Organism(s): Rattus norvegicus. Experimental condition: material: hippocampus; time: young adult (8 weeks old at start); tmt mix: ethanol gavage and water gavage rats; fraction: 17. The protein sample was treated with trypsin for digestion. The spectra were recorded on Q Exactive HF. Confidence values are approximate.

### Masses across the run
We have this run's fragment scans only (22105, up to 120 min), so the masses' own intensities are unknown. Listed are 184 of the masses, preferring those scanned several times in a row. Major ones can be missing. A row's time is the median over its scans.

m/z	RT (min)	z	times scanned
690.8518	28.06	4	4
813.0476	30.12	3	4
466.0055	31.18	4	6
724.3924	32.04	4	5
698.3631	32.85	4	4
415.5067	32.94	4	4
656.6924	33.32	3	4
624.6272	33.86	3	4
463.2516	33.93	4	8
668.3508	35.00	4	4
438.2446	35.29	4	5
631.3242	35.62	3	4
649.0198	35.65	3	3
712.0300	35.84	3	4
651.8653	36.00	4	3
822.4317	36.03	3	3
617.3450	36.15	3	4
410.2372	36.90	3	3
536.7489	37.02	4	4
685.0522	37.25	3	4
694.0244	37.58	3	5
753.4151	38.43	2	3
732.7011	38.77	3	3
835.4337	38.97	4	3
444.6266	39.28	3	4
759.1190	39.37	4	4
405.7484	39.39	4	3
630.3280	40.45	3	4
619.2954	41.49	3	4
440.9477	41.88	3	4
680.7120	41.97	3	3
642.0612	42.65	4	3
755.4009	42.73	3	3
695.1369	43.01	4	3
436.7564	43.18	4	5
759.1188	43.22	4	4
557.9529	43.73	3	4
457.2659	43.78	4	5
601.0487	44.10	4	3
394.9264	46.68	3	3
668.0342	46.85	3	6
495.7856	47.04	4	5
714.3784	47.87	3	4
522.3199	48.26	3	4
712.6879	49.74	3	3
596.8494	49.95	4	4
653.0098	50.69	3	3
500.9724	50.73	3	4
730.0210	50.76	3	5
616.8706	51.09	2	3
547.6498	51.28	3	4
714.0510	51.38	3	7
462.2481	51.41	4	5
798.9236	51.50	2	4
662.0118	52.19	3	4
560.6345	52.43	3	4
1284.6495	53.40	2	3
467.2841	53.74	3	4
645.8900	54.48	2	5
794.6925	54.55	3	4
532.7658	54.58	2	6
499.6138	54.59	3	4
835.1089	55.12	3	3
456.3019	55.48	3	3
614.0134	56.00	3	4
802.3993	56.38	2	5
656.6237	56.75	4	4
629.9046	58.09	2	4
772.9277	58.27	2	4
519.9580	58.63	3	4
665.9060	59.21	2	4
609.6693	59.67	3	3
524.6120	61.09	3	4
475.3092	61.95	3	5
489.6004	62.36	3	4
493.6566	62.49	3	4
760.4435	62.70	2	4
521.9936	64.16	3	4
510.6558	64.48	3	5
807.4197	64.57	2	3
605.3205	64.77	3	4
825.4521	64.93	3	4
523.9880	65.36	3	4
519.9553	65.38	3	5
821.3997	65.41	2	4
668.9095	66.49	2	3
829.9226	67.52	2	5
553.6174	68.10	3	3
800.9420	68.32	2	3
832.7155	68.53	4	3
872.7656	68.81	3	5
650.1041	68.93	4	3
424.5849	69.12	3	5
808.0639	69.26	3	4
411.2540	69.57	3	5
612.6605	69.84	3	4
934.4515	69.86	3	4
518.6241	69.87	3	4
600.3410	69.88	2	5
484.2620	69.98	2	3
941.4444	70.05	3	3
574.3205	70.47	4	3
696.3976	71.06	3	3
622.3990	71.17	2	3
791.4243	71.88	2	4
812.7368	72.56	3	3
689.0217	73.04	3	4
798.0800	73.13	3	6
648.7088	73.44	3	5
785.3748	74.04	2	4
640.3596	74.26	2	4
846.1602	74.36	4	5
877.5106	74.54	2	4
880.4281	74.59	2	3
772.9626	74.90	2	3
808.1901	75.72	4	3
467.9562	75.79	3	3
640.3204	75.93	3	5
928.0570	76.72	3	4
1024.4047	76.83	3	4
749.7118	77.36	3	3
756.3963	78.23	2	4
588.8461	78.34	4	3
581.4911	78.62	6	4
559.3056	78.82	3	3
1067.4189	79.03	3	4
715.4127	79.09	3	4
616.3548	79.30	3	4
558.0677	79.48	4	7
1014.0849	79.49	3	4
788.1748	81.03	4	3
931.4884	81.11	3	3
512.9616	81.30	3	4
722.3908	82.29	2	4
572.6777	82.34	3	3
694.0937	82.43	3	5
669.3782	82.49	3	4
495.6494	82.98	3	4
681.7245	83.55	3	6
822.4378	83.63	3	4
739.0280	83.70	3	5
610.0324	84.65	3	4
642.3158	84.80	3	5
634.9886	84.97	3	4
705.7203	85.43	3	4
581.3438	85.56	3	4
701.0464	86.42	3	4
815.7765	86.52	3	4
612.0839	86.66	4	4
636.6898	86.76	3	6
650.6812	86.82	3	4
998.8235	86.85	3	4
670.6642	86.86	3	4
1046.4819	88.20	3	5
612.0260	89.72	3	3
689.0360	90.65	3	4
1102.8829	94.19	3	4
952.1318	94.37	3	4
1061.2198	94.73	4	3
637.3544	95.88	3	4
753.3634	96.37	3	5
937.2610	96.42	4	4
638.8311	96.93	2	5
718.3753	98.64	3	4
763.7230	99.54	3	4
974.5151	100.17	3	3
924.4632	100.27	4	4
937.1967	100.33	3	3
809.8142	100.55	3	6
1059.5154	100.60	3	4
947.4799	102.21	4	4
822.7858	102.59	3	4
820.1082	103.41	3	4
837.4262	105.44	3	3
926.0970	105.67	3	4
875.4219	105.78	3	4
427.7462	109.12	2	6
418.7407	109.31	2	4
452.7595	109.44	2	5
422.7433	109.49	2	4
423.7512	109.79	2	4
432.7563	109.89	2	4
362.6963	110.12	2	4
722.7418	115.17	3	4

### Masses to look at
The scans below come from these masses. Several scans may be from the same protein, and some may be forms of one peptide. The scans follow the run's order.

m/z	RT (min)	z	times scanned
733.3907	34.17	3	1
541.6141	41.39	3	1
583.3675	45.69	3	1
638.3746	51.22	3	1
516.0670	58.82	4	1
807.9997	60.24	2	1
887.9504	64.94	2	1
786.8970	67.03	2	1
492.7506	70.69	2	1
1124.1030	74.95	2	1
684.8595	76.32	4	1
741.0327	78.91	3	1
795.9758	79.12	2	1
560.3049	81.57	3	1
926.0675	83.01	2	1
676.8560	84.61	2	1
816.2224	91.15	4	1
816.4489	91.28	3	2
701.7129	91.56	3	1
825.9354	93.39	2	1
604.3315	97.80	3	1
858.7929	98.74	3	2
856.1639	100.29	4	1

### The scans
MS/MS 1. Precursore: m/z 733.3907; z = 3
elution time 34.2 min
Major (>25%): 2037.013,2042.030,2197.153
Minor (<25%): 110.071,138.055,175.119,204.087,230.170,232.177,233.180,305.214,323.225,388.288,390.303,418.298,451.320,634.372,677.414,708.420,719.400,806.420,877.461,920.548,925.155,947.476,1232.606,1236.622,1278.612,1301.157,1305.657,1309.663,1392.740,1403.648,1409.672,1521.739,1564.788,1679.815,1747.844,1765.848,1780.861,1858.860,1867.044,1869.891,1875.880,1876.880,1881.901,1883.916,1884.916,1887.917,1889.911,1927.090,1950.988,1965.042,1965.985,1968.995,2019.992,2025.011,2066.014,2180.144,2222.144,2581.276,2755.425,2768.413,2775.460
Assigned peaks: y1 (451.320) | y3 (677.414) | y5 (920.548) | y10 (1392.740) | y12 (1564.788) | y13 (1679.815) | y14 (1780.861) | b1 (418.298) | b3 (634.372) | b5 (806.420) | b6 (877.461) | b10 (1278.612) | b12 (1521.739) | b14 (1747.844) | a1 (390.303) | intact tag (305.214)
Sequence: (+304.21)-LTDGDANTGESRPEK(+304.21)
ID confidence: 0.99
Source protein: Inter-alpha-trypsin inhibitor heavy chain H3 (Itih3, Q63416)

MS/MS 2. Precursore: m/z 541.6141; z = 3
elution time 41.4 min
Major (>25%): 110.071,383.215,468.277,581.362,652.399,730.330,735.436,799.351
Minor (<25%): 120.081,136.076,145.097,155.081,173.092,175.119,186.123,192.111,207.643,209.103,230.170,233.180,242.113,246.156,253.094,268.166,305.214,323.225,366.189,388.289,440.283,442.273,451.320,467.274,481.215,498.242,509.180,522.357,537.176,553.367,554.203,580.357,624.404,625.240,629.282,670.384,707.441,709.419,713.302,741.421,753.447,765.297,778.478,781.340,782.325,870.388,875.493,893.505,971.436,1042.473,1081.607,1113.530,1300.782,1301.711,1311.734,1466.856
Assigned peaks: y1 (175.119) | y2 (246.156) | y3 (383.215) | y3++ (192.111) | y4 (498.242) | y5 (629.282) | y6 (730.330) | y7 (799.351) | y8 (870.388) | y9 (971.436) | y10 (1042.473) | b1 (468.277) | b2 (581.362) | b3 (652.399) | b4 (753.447) | b6 (893.505) | y3-NH3 (366.189) | y4-NH3 (481.215) | y6-NH3 (713.302) | y7-H2O (781.340) | y7-NH3 (782.325) | b4-H2O (735.436) | b6-H2O (875.493) | a1 (440.283) | a2 (553.367) | a3 (624.404) | internal AT-CO (145.097) | internal AT-H2O (155.081) | internal AT (173.092) | internal HA (209.103) | internal TAS(-18.01) (242.113) | internal DH (253.094) | Imm-H (110.071) | Imm-Y (136.076) | intact tag (305.214)
Sequence: (+304.21)-YLATAS(-18.01)TMDHAR
ID confidence: 0.90
Source protein: Myelin basic protein (Mbp, P02688)

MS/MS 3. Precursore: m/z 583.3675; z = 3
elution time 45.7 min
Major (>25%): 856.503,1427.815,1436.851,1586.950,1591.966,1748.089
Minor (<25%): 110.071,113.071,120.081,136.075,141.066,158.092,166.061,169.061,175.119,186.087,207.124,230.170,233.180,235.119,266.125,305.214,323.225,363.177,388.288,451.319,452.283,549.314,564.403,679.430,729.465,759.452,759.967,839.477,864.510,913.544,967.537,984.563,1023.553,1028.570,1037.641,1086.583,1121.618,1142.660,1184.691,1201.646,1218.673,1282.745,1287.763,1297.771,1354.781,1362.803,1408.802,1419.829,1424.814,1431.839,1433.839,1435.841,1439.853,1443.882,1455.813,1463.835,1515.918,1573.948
Assigned peaks: y1 (451.319) | y2 (564.403) | y3 (679.430) | y5 (864.510) | b1 (452.283) | b5 (1184.691) | b6 (1297.771) | precursor (1748.089) | Imm-F (120.081) | intact tag (305.214)
Sequence: (+304.21)-FK(+304.21)GQDLK(+304.21)
ID confidence: 0.90
Source protein: RNA binding motif protein 26 (Rbm26, D3ZRC3)

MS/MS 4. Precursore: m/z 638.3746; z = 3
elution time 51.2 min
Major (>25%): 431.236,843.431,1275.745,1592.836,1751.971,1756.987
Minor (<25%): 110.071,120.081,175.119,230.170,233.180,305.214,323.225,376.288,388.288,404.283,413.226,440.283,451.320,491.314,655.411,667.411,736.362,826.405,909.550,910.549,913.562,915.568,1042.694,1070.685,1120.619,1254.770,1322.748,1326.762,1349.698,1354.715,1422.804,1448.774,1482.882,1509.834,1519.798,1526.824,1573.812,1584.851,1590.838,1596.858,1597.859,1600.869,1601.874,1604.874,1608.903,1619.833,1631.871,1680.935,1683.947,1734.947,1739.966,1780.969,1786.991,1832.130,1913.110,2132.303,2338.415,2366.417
Assigned peaks: y1 (175.119) | y3 (431.236) | y7 (843.431) | y8 (1275.745) | y9 (1422.804) | y10 (1509.834) | b1 (404.283) | b2 (491.314) | b4 (1070.685) | b6 (1254.770) | b8 (1482.882) | y3-H2O (413.226) | y7-NH3 (826.405) | a1 (376.288) | a4 (1042.694) | precursor (1913.110) | internal SFK(+304.21) (667.411) | Imm-F (120.081) | intact tag (305.214)
Sequence: (+304.21)-VSFK(+304.21)PSLDQQR
ID confidence: 0.99
Source protein: Inter-alpha-trypsin inhibitor heavy chain H3 (Itih3, Q63416)

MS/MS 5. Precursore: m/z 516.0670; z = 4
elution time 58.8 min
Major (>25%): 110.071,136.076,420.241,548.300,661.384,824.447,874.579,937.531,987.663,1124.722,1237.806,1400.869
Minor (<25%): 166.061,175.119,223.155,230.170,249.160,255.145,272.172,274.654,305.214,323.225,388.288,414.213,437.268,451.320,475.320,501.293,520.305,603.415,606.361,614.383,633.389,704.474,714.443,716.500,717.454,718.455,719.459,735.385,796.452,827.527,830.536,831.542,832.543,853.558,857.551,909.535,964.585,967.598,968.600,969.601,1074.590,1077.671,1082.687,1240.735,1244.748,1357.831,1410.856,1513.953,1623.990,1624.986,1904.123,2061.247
Assigned peaks: y1 (175.119) | y2 (272.172) | y3 (704.474) | y5 (874.579) | y6 (987.663) | y7 (1124.722) | y8 (1237.806) | y9 (1400.869) | y10 (1513.953) | b1 (420.241) | b2 (548.300) | b3 (661.384) | b4 (824.447) | b5 (937.531) | b6 (1074.590) | y2-NH3 (255.145) | y5-NH3 (857.551) | y11-NH3 (1624.986) | a2 (520.305) | a3 (633.389) | a4 (796.452) | a5 (909.535) | precursor (2061.247) | internal YLH (414.213) | internal GLK(+304.21) (603.415) | internal IGLK(+304.21) (716.500) | Imm-H (110.071) | Imm-Y (136.076) | intact tag (305.214)
Sequence: (+304.21)-DQLYLHIGLK(+304.21)PR
ID confidence: 0.99
Source protein: Neuroligin-1 (Nlgn1, Q62765) (or a close relative)

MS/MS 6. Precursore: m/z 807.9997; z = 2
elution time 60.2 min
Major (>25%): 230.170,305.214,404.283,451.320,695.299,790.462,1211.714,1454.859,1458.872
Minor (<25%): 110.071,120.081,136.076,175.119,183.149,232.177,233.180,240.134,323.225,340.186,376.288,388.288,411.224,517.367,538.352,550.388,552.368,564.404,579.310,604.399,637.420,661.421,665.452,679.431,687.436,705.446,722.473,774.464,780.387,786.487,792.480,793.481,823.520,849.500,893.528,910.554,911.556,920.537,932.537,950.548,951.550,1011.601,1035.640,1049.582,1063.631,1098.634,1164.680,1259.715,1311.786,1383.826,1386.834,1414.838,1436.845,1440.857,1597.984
Assigned peaks: y1 (451.320) | y2 (552.368) | y3 (665.452) | y4 (722.473) | y5 (823.520) | y6 (910.554) | y7 (1011.601) | y8 (1098.634) | y9 (1211.714) | b1 (404.283) | b2 (517.367) | b3 (604.399) | b4 (705.446) | b5 (792.480) | b6 (893.528) | b7 (950.548) | b8 (1063.631) | b9 (1164.680) | b4-H2O (687.436) | b5-H2O (774.464) | b7-H2O (932.537) | a1 (376.288) | a8 (1035.640) | intact tag (305.214) | b5 13C (793.481) | y6 13C (911.556)
Sequence: (+304.21)-VLSTSTGLTK(+304.21)
ID confidence: 0.99
Source protein: RNA binding motif protein 26 (Rbm26, D3ZRC3)

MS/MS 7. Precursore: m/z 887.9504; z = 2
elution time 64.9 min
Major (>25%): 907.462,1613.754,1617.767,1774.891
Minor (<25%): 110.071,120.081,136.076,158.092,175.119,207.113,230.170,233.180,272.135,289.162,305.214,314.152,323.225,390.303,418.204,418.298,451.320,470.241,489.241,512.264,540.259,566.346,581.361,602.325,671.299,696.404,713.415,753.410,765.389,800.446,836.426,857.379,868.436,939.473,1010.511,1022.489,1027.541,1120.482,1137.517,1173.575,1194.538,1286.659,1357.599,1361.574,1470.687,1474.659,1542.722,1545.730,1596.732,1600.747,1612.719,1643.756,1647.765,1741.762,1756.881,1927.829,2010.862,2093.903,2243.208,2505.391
Assigned peaks: y1 (175.119) | y3 (289.162) | y4 (418.204) | y5 (489.241) | y6 (602.325) | y7 (765.389) | y8 (836.426) | y9 (907.462) | y10 (1022.489) | y11 (1137.517) | y12 (1194.538) | y13 (1357.599) | b1 (418.298) | b2 (581.361) | b4 (753.410) | b5 (868.436) | b6 (939.473) | b7 (1010.511) | b8 (1173.575) | b9 (1286.659) | y1-NH3 (158.092) | y3-NH3 (272.135) | y11-NH3 (1120.482) | a1 (390.303) | precursor (1774.891) | Imm-Y (136.076) | intact tag (305.214)
Sequence: (+304.21)-LYGDDAAYLAEGGR
ID confidence: 0.99
Source protein: TIAM Rac1 associated GEF 1 (Tiam1, A0ABK0LCY7)

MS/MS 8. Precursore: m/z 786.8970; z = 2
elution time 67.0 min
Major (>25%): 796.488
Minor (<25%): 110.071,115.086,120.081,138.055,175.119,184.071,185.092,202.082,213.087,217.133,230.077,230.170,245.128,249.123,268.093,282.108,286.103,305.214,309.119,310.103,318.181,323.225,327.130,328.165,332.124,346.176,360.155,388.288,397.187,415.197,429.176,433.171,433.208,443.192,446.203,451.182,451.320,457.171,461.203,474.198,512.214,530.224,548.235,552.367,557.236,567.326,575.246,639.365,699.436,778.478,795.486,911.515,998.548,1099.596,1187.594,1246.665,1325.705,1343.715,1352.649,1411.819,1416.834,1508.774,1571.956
Assigned peaks: y1 (451.320) | y2 (552.367) | y3 (699.436) | y4 (796.488) | y5 (911.515) | y6 (998.548) | y7 (1099.596) | y8 (1246.665) | y9 (1343.715) | b2 (230.077) | b3 (327.130) | b4 (474.198) | b5 (575.246) | y4-H2O (778.478) | y9-H2O (1325.705) | b3-H2O (309.119) | b3-NH3 (310.103) | b4-NH3 (457.171) | b5-H2O (557.236) | a2 (202.082) | a4 (446.203) | internal DP-CO (185.092) | internal DP (213.087) | internal PF-CO (217.133) | internal PF (245.128) | internal FT (249.123) | internal PFT-H2O (328.165) | internal PFT (346.176) | internal DPF (360.155) | internal PFTS (433.208) | internal FTSD (451.182) | internal DPFT (461.203) | internal PFTSD (548.235) | Imm-F (120.081) | intact tag (305.214)
Sequence: NDPFTSDPFTK(+304.21)
ID confidence: 0.99
Source protein: Epidermal growth factor receptor pathway substrate 15-like 1 (Eps15l1, A0A0G2QC53)

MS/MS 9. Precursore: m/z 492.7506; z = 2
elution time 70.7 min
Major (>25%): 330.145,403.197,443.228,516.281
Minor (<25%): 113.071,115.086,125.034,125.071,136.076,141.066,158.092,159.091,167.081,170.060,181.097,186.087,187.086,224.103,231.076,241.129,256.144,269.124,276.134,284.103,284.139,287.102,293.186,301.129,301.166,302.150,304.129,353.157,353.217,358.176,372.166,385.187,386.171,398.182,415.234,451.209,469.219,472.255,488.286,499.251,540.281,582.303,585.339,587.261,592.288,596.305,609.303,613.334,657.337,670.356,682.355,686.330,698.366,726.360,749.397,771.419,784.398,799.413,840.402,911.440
Assigned peaks: nothing assigned
Sequence: unassigned

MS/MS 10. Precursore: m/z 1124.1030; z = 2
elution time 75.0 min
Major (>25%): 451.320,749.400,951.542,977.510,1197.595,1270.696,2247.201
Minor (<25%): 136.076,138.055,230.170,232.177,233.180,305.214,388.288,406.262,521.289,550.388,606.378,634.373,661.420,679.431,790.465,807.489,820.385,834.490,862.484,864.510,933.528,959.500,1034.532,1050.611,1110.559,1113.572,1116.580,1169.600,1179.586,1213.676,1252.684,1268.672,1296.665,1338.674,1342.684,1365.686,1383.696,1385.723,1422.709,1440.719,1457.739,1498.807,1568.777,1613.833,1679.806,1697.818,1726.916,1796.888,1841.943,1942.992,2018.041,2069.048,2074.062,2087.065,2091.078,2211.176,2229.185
Assigned peaks: y1 (451.320) | y2 (550.388) | y3 (679.431) | y4 (807.489) | y5 (864.510) | y6 (951.542) | y7 (1050.611) | y8 (1213.676) | y9 (1270.696) | y10 (1385.723) | y11 (1498.807) | y12 (1613.833) | y13 (1726.916) | y14 (1841.943) | b1 (406.262) | b2 (521.289) | b3 (634.373) | b4 (749.400) | b5 (862.484) | b6 (977.510) | b7 (1034.532) | b8 (1197.595) | b9 (1296.665) | b10 (1383.696) | b11 (1440.719) | b12 (1568.777) | b13 (1697.818) | b14 (1796.888) | y3-H2O (661.420) | y4-NH3 (790.465) | y6-H2O (933.528) | y9-H2O (1252.684) | b6-H2O (959.500) | b8-H2O (1179.586) | b10-H2O (1365.686) | b11-H2O (1422.709) | b13-H2O (1679.806) | a3 (606.378) | a5 (834.490) | a8 (1169.600) | a9 (1268.672) | precursor (2247.201) | Imm-Y (136.076) | intact tag (305.214)
Sequence: (+304.21)-TDLDLDGYVSGQEVK(+304.21)
ID confidence: 0.99
Source protein: Epidermal growth factor receptor pathway substrate 15-like 1 (Eps15l1, A0A0G2QC53)

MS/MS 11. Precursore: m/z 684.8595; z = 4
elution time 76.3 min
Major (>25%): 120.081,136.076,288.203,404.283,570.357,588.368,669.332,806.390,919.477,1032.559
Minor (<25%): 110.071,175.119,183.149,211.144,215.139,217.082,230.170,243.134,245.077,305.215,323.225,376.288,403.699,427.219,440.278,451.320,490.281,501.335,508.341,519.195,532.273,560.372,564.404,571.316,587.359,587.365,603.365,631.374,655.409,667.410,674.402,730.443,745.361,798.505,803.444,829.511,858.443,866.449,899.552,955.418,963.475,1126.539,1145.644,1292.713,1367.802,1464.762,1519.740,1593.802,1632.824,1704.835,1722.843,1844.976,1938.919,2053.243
Assigned peaks: y1 (175.119) | y2 (288.203) | y4 (532.273) | y5 (669.332) | y6 (806.390) | y6++ (403.699) | y7 (919.477) | y8 (1032.559) | y9 (1145.644) | y10 (1292.713) | y12 (1464.762) | y13 (1593.802) | y14 (1722.843) | y16 (1938.919) | b1 (404.283) | b2 (501.335) | b3 (588.368) | b5 (798.505) | b6 (899.552) | b3-H2O (570.357) | b4-H2O (667.410) | a1 (376.288) | a3 (560.372) | internal PL-CO (183.149) | internal PL (211.144) | internal LT (215.139) | internal TD (217.082) | internal DE (245.077) | internal PLTD (427.219) | internal HHED (519.195) | Imm-H (110.071) | Imm-F (120.081) | intact tag (305.215)
Sequence: (+304.21)-VPSPLTDEEGDFILIHHEDLR
ID confidence: 0.99
Source protein: Coiled-coil and C2 domain-containing protein 1B (Cc2d1b, Q5FVK6)

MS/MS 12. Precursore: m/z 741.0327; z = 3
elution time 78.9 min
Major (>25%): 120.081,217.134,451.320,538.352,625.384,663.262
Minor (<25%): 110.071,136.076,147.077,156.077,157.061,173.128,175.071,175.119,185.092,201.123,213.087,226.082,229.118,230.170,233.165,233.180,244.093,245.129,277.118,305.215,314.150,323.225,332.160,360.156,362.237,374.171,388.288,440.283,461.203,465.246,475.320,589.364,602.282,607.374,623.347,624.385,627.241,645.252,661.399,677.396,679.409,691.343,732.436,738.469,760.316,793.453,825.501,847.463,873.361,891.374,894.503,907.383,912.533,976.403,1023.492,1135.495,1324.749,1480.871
Assigned peaks: y1 (451.320) | y2 (538.352) | y3 (625.384) | y4 (738.469) | y5 (825.501) | y6 (912.533) | b2 (229.118) | b5 (602.282) | b8 (891.374) | b10 (1135.495) | y3-H2O (607.374) | b8-H2O (873.361) | a2 (201.123) | internal SS-CO (147.077) | internal SS-H2O (157.061) | internal SS (175.071) | internal DP-CO (185.092) | internal DP (213.087) | internal PF-CO (217.134) | internal PF (245.129) | internal FE (277.118) | internal PFS-H2O (314.150) | internal PFS (332.160) | internal DPF (360.156) | internal PFE (374.171) | internal PFES (461.203) | internal PFESSD (663.262) | Imm-F (120.081) | intact tag (305.215)
Sequence: LDPFESSDPFSSSSISSK(+304.21)
ID confidence: 0.99
Source protein: Epidermal growth factor receptor pathway substrate 15-like 1 (Eps15l1, A0A0G2QC53)

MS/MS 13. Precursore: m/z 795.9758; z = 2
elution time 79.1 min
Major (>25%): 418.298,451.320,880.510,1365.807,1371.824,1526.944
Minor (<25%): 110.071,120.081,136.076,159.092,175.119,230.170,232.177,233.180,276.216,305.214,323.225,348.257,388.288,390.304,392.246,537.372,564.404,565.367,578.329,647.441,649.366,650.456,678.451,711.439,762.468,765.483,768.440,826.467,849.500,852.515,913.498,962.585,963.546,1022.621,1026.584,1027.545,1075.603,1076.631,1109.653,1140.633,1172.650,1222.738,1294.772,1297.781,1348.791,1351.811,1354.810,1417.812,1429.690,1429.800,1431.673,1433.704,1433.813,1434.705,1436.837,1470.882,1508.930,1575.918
Assigned peaks: y1 (451.320) | y2 (564.404) | y3 (711.439) | y4 (826.467) | y5 (913.498) | y6 (1026.584) | b1 (418.298) | b2 (565.367) | b3 (678.451) | b4 (765.483) | b5 (880.510) | b6 (1027.545) | b7 (1140.633) | y3-CH4SO (647.441) | y4-CH4SO (762.468) | y5-CH4SO (849.500) | y6-CH4SO (962.585) | y7-CH4SO (1109.653) | y7-H2O++ (578.329) | b6-CH4SO (963.546) | b7-CH4SO (1076.631) | a1 (390.304) | a2 (537.372) | a3 (650.456) | a5 (852.515) | Imm-F (120.081) | intact tag (305.214)
Sequence: (+304.21)-LFLSDM(+15.99)IK(+304.21)
ID confidence: 0.99
Source protein: Neurobeachin (Nbea, A0A8I6AP41)

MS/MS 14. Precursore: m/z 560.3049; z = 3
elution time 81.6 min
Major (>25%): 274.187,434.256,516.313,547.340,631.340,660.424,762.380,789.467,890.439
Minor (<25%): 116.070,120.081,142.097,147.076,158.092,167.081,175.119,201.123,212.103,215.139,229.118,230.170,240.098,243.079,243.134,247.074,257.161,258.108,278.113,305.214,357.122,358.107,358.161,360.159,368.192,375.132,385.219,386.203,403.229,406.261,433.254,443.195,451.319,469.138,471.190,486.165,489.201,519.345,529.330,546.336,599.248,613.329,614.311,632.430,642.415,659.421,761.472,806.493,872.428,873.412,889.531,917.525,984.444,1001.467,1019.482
Assigned peaks: y1 (175.119) | y2 (274.187) | y3 (403.229) | y4 (516.313) | y5 (631.340) | y6 (762.380) | y7 (890.439) | y8 (1019.482) | b1 (434.256) | b2 (547.340) | b3 (660.424) | b4 (789.467) | b5 (917.525) | y1-NH3 (158.092) | y2-NH3 (257.161) | y3-H2O (385.219) | y3-NH3 (386.203) | y5-H2O (613.329) | y5-NH3 (614.311) | y7-H2O (872.428) | y7-NH3 (873.412) | y8-H2O (1001.467) | b2-H2O (529.330) | b3-H2O (642.415) | a1 (406.261) | a2 (519.345) | a3 (632.430) | a4 (761.472) | a5 (889.531) | internal DL-CO (201.123) | internal LE-CO (215.139) | internal DL (229.118) | internal EQ-H2O (240.098) | internal LE (243.134) | internal MD (247.074) | internal EQ (258.108) | internal DLE (358.161) | internal MDL (360.159) | internal QMD (375.132) | internal MDLE (489.201) | intact tag (305.214)
Sequence: (+304.21)-ELLEQMDLEVR
ID confidence: 0.99
Source protein: Vesicle transport through interaction with t-SNAREs homolog 1A (Vti1a, Q9JI51)

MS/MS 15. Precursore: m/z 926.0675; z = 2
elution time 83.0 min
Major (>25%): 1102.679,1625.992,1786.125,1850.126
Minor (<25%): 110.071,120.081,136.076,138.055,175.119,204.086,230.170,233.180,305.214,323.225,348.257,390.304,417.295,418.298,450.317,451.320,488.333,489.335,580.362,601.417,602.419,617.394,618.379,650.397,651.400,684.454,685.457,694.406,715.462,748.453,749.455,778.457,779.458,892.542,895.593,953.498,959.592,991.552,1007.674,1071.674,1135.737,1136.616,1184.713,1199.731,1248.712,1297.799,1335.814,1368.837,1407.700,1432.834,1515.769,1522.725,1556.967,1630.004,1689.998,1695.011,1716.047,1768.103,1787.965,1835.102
Assigned peaks: y1 (451.320) | y2 (580.362) | y3 (651.400) | y4 (779.458) | y5 (892.542) | y7 (1102.679) | b1 (418.298) | b2 (489.335) | b3 (602.419) | b4 (749.455) | b6 (959.592) | b4-CH4SO (685.457) | b6-CH4SO (895.593) | a1 (390.304) | intact tag (305.214)
Sequence: (+304.21)-IALM(+15.99)PLLQAEK(+304.21)
ID confidence: 0.99
Source protein: NADH dehydrogenase [ubiquinone] 1 alpha subcomplex subunit 13 (Yjefn3, A0ABK0LD16)

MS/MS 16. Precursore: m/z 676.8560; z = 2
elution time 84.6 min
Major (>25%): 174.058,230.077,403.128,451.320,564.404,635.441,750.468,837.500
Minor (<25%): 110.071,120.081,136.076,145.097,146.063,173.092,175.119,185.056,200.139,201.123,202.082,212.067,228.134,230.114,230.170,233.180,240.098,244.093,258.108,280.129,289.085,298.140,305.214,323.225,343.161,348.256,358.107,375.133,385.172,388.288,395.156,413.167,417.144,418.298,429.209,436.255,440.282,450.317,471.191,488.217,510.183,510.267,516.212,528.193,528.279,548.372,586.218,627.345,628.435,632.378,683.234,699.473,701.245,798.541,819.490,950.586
Assigned peaks: y1 (451.320) | y2 (564.404) | y3 (635.441) | y4 (750.468) | y5 (837.500) | y6 (950.586) | b1 (174.058) | b2 (289.085) | b3 (403.128) | b4 (516.212) | y5-H2O (819.490) | b5-NH3 (586.218) | b6-NH3 (701.245) | a1 (146.063) | a3 (375.133) | a4 (488.217) | internal NL-CO (200.139) | internal LS (201.123) | internal DN-CO (202.082) | internal NL (228.134) | internal DN (230.077) | internal DNL (343.161) | intact tag (305.214)
Sequence: (+42.01)-MDNLSDALK(+304.21)
ID confidence: 0.99
Source protein: Rap1 GTPase-GDP dissociation stimulator 1 (Rap1gds1, F1M7Y3)

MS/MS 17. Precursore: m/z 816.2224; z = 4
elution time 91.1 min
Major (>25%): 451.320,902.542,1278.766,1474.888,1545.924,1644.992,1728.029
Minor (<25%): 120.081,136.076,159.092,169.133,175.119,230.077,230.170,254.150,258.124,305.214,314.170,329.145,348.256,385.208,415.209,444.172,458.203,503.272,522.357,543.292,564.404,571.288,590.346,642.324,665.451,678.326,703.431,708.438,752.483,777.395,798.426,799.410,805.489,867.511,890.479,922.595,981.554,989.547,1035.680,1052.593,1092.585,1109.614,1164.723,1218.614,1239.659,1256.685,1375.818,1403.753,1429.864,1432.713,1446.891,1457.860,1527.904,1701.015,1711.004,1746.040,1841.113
Assigned peaks: y1 (451.320) | y2 (564.404) | y3 (665.451) | y4 (752.483) | y5 (867.511) | y6 (981.554) | y7 (1052.593) | y8 (1109.614) | y9 (1256.685) | y10 (1403.753) | b4 (922.595) | b5 (1035.680) | b6 (1164.723) | b7 (1278.766) | b8 (1375.818) | b9 (1474.888) | b10 (1545.924) | b11 (1644.992) | b12 (1746.040) | y8-NH3 (1092.585) | y9-NH3 (1239.659) | b9-NH3 (1457.860) | b10-H2O (1527.904) | b12-H2O (1728.029) | b13-H2O (1841.113) | a9 (1446.891) | internal ND (230.077) | Imm-F (120.081) | intact tag (305.214)
Sequence: (+304.21)-K(+304.21)GAGLENPVAVTIFFGANDSTLK(+304.21)
ID confidence: 0.99
Source protein: Isoamyl acetate-hydrolyzing esterase 1 homolog (Iah1, Q711G3)
Looks chimeric with: (+304.21)-EDEVLVNDVDLPPWAK(+304.21) [z=3] - y2 (522.357) | b3 (678.326) | y3 (708.438) | b4 (777.395) | y4 (805.489) | b5 (890.479) | y5 (902.542) | b6 (989.547) | b8 (1218.614) | b10 (1432.713)

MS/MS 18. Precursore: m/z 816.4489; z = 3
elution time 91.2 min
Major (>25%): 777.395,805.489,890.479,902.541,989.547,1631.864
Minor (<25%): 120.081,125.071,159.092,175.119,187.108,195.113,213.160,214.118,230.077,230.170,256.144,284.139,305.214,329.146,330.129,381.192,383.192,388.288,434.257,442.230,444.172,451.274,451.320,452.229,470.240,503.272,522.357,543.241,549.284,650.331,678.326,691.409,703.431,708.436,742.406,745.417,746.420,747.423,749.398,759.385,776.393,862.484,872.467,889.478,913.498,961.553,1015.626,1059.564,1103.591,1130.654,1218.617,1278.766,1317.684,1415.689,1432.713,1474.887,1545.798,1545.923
Assigned peaks: y1 (451.320) | y2 (522.357) | y3 (708.436) | y4 (805.489) | y5 (902.541) | y6 (1015.626) | y7 (1130.654) | b1 (434.257) | b2 (549.284) | b3 (678.326) | b4 (777.395) | b5 (890.479) | b6 (989.547) | b7 (1103.591) | b8 (1218.617) | b9 (1317.684) | b10 (1432.713) | b11 (1545.798) | y3-NH3 (691.409) | b4-H2O (759.385) | b5-H2O (872.467) | b10-NH3 (1415.689) | a3 (650.331) | a4 (749.398) | a5 (862.484) | a6 (961.553) | internal PP (195.113) | internal VL (213.160) | internal VN (214.118) | internal ND (230.077) | internal PW-CO (256.144) | internal PW (284.139) | internal VND (329.146) | internal DVD (330.129) | internal PPW (381.192) | internal LVND (442.230) | internal NDVD (444.172) | internal PPWA (452.229) | Imm-W (159.092) | intact tag (305.214)
Sequence: (+304.21)-EDEVLVNDVDLPPWAK(+304.21)
ID confidence: 0.99
Source protein: Neurobeachin (Nbea, A0A8I6AP41)

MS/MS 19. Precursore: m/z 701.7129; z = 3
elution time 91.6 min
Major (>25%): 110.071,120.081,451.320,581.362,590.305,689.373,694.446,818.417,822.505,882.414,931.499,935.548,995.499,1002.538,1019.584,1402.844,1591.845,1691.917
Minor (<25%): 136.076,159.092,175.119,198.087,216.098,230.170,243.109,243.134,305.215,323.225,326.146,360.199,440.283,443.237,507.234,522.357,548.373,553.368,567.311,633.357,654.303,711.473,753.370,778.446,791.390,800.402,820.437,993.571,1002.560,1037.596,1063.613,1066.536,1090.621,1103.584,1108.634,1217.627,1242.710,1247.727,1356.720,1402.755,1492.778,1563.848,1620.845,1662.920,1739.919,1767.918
Assigned peaks: y1 (175.119) | y3 (360.199) | y4 (507.234) | y5 (654.303) | y6 (753.370) | y7 (882.414) | y8 (995.499) | y9 (1066.536) | b2 (581.362) | b3 (694.446) | b4 (822.505) | b6 (1037.596) | b7 (1108.634) | y4-CH4SO (443.237) | y5-CH4SO (590.305) | y6-CH4SO (689.373) | y7-CH4SO (818.417) | y8-CH4SO (931.499) | y9-CH4SO (1002.538) | y10-CH4SO (1103.584) | y11-CH4SO (1217.627) | b6-H2O (1019.584) | b7-H2O (1090.621) | a1 (440.283) | a2 (553.368) | internal NT-H2O (198.087) | internal NT (216.098) | internal QN (243.109) | internal LE (243.134) | Imm-F (120.081) | Imm-Y (136.076) | intact tag (305.215)
Sequence: (+304.21)-YLLQNTALEVFM(+15.99)ANR
ID confidence: 0.99
Source protein: Neurobeachin (Nbea, A0A8I6AP41)

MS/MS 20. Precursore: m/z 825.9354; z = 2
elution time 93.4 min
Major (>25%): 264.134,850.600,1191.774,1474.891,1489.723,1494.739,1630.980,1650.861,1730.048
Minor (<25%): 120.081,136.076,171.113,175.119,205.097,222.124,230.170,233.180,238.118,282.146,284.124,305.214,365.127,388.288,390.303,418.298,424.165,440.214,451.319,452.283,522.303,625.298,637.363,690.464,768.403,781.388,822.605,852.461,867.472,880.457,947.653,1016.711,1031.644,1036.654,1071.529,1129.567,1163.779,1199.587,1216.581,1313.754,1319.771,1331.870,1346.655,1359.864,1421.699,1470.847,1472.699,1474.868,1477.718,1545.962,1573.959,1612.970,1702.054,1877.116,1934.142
Assigned peaks: y1 (175.119) | y4 (522.303) | y9 (1071.529) | y10 (1199.587) | b1 (452.283) | b3 (637.363) | b4 (768.403) | b5 (867.472) | b7 (1129.567) | precursor (1650.861) | Imm-F (120.081) | intact tag (305.214)
Sequence: (+304.21)-FQGMVFDFVTR
ID confidence: 0.90
Source protein: Sodium channel protein type 1 subunit alpha (Scn1a, P04774) (or a close relative)

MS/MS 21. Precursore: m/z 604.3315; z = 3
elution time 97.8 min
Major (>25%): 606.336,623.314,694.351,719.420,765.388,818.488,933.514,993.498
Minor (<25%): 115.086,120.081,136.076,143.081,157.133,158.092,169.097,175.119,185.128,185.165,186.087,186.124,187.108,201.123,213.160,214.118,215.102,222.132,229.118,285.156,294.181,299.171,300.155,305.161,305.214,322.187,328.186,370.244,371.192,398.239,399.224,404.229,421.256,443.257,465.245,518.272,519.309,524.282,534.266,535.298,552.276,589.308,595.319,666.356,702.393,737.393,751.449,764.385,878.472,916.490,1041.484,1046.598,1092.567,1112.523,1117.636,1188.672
Assigned peaks: y1 (175.119) | y2 (322.187) | y3 (421.256) | y4 (535.298) | y5 (606.336) | y6 (719.420) | y7 (818.488) | y8 (933.514) | y9 (1046.598) | y10 (1117.636) | y11 (1188.672) | b1 (465.245) | b2 (552.276) | b3 (623.314) | b4 (694.351) | b5 (765.388) | b6 (878.472) | b7 (993.498) | b8 (1092.567) | y1-NH3 (158.092) | y2-NH3 (305.161) | y3-NH3 (404.229) | y4-NH3 (518.272) | y5-NH3 (589.308) | y6-NH3 (702.393) | y8-NH3 (916.490) | b2-H2O (534.266) | a2 (524.282) | a3 (595.319) | a4 (666.356) | a5 (737.393) | internal AA-CO (115.086) | internal AA (143.081) | internal AL-CO (157.133) | internal AL (185.128) | internal VL-CO (185.165) | internal AN (186.087) | internal NV-CO (186.124) | internal DV-CO (187.108) | internal LD-CO (201.123) | internal VL (213.160) | internal NV (214.118) | internal DV (215.102) | internal LD (229.118) | internal ANV (285.156) | internal LAN (299.171) | internal ALD (300.155) | internal LDV (328.186) | internal AALD (371.192) | internal VLAN (398.239) | internal ALDV (399.224) | Imm-F (120.081) | intact tag (305.214)
Sequence: (+304.21)-C(+57.02)SAAALDVLANVFR
ID confidence: 0.99
Source protein: Transportin 2 (Tnpo2, D3ZER6)

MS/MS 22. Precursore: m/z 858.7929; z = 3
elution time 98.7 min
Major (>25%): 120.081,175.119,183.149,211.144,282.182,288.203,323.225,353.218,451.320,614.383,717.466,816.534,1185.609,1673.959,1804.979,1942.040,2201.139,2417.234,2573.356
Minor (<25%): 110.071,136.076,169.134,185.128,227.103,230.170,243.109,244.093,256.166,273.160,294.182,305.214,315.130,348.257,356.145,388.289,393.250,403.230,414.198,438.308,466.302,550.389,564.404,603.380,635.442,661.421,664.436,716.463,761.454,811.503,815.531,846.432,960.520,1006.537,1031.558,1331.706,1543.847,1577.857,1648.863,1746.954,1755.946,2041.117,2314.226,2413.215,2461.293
Assigned peaks: nothing assigned
Sequence: no reliable match

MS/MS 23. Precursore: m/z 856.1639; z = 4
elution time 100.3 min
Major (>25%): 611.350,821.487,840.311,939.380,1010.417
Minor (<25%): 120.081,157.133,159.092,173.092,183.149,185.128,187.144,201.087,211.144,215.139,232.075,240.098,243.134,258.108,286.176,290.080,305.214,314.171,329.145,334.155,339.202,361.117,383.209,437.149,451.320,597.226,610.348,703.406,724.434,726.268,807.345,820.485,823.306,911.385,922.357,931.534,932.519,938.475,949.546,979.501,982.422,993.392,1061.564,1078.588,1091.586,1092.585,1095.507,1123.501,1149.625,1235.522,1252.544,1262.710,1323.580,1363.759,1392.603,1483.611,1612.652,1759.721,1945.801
Assigned peaks: y1 (451.320) | y2 (611.350) | y3 (724.434) | y4 (821.487) | y5 (949.546) | y6 (1078.588) | y7 (1149.625) | y8 (1262.710) | y9 (1363.759) | b5 (597.226) | b6 (726.268) | b7 (840.311) | b8 (939.380) | b9 (1010.417) | b10 (1123.501) | b11 (1252.544) | b12 (1323.580) | b13 (1483.611) | b14 (1612.652) | b15 (1759.721) | b16 (1945.801) | y5-NH3 (932.519) | y6-NH3 (1061.564) | b8-NH3 (922.357) | b9-NH3 (993.392) | b11-NH3 (1235.522) | a8 (911.385) | a9 (982.422) | a10 (1095.507) | internal AL-CO (157.133) | internal EA-CO (173.092) | internal PI-CO (183.149) | internal AL (185.128) | internal LT-CO (187.144) | internal EA (201.087) | internal PI (211.144) | internal LT (215.139) | internal AC(+57.02) (232.075) | internal EQ-H2O (240.098) | internal LE (243.134) | internal EQ (258.108) | internal TLA (286.176) | internal C(+57.02)E (290.080) | internal ALE (314.171) | internal AEQ (329.145) | internal FW (334.155) | internal QPI (339.202) | internal EAC(+57.02) (361.117) | internal C(+57.02)EF (437.149) | Imm-F (120.081) | Imm-W (159.092) | intact tag (305.214)
Sequence: TQDHDENVALEAC(+57.02)EFWLTLAEQPIC(+57.02)K(+304.21)
ID confidence: 0.99
Source protein: Transportin 2 (Tnpo2, D3ZER6)

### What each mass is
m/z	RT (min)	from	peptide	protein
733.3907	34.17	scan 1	(+304.21)-LTDGDANTGESRPEK(+304.21)	Itih3
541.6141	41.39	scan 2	(+304.21)-YLATAS(-18.01)TMDHAR	Mbp
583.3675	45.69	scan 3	(+304.21)-FK(+304.21)GQDLK(+304.21)	Rbm26
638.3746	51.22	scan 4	(+304.21)-VSFK(+304.21)PSLDQQR	Itih3
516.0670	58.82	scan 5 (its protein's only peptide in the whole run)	(+304.21)-DQLYLHIGLK(+304.21)PR	Nlgn1 (or a close relative) (rests on one peptide)
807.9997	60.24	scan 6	(+304.21)-VLSTSTGLTK(+304.21)	Rbm26
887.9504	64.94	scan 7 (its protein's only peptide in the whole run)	(+304.21)-LYGDDAAYLAEGGR	Tiam1 (rests on one peptide)
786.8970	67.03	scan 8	NDPFTSDPFTK(+304.21)	Eps15l1
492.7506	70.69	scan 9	not assigned	-
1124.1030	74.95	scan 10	(+304.21)-TDLDLDGYVSGQEVK(+304.21)	Eps15l1
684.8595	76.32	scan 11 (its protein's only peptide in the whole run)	(+304.21)-VPSPLTDEEGDFILIHHEDLR	Cc2d1b (rests on one peptide)
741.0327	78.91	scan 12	LDPFESSDPFSSSSISSK(+304.21)	Eps15l1
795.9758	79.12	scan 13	(+304.21)-LFLSDM(+15.99)IK(+304.21)	Nbea
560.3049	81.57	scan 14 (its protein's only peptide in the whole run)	(+304.21)-ELLEQMDLEVR	Vti1a (rests on one peptide)
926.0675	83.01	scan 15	(+304.21)-IALM(+15.99)PLLQAEK(+304.21)	Yjefn3
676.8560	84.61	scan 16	(+42.01)-MDNLSDALK(+304.21)	Rap1gds1
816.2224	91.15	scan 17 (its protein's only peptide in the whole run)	(+304.21)-K(+304.21)GAGLENPVAVTIFFGANDSTLK(+304.21)	Iah1 (rests on one peptide)
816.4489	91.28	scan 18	(+304.21)-EDEVLVNDVDLPPWAK(+304.21)	Nbea
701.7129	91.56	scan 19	(+304.21)-YLLQNTALEVFM(+15.99)ANR	Nbea
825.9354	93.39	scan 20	(+304.21)-FQGMVFDFVTR	Scn1a (or a close relative)
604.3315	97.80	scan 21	(+304.21)-C(+57.02)SAAALDVLANVFR	Tnpo2
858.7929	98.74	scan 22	not assigned	-
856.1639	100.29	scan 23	TQDHDENVALEAC(+57.02)EFWLTLAEQPIC(+57.02)K(+304.21)	Tnpo2

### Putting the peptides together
- Scans 1 and 4: 2 peptides of Inter-alpha-trypsin inhibitor heavy chain H3 (Itih3, Q63416). These scans cover residues 224-234 and 393-407 of its 887 residues.
- Scans 3 and 6: 2 peptides of RNA binding motif protein 26 (Rbm26, D3ZRC3). These scans cover residues 697-706 and 958-964 of its 1017 residues.
- Scans 8, 10 and 12: 3 peptides of Epidermal growth factor receptor pathway substrate 15-like 1 (Eps15l1, A0A0G2QC53). These scans cover residues 286-300, 653-663 and 671-688 of its 878 residues.
- Scans 13, 18 and 19: 3 peptides of Neurobeachin (Nbea, A0A8I6AP41). These scans cover residues 859-866, 2209-2223 and 2446-2461 of its 2956 residues.
- Scans 21 and 23: 2 peptides of Transportin 2 (Tnpo2, D3ZER6). These scans cover residues 263-288 and 375-388 of its 913 residues.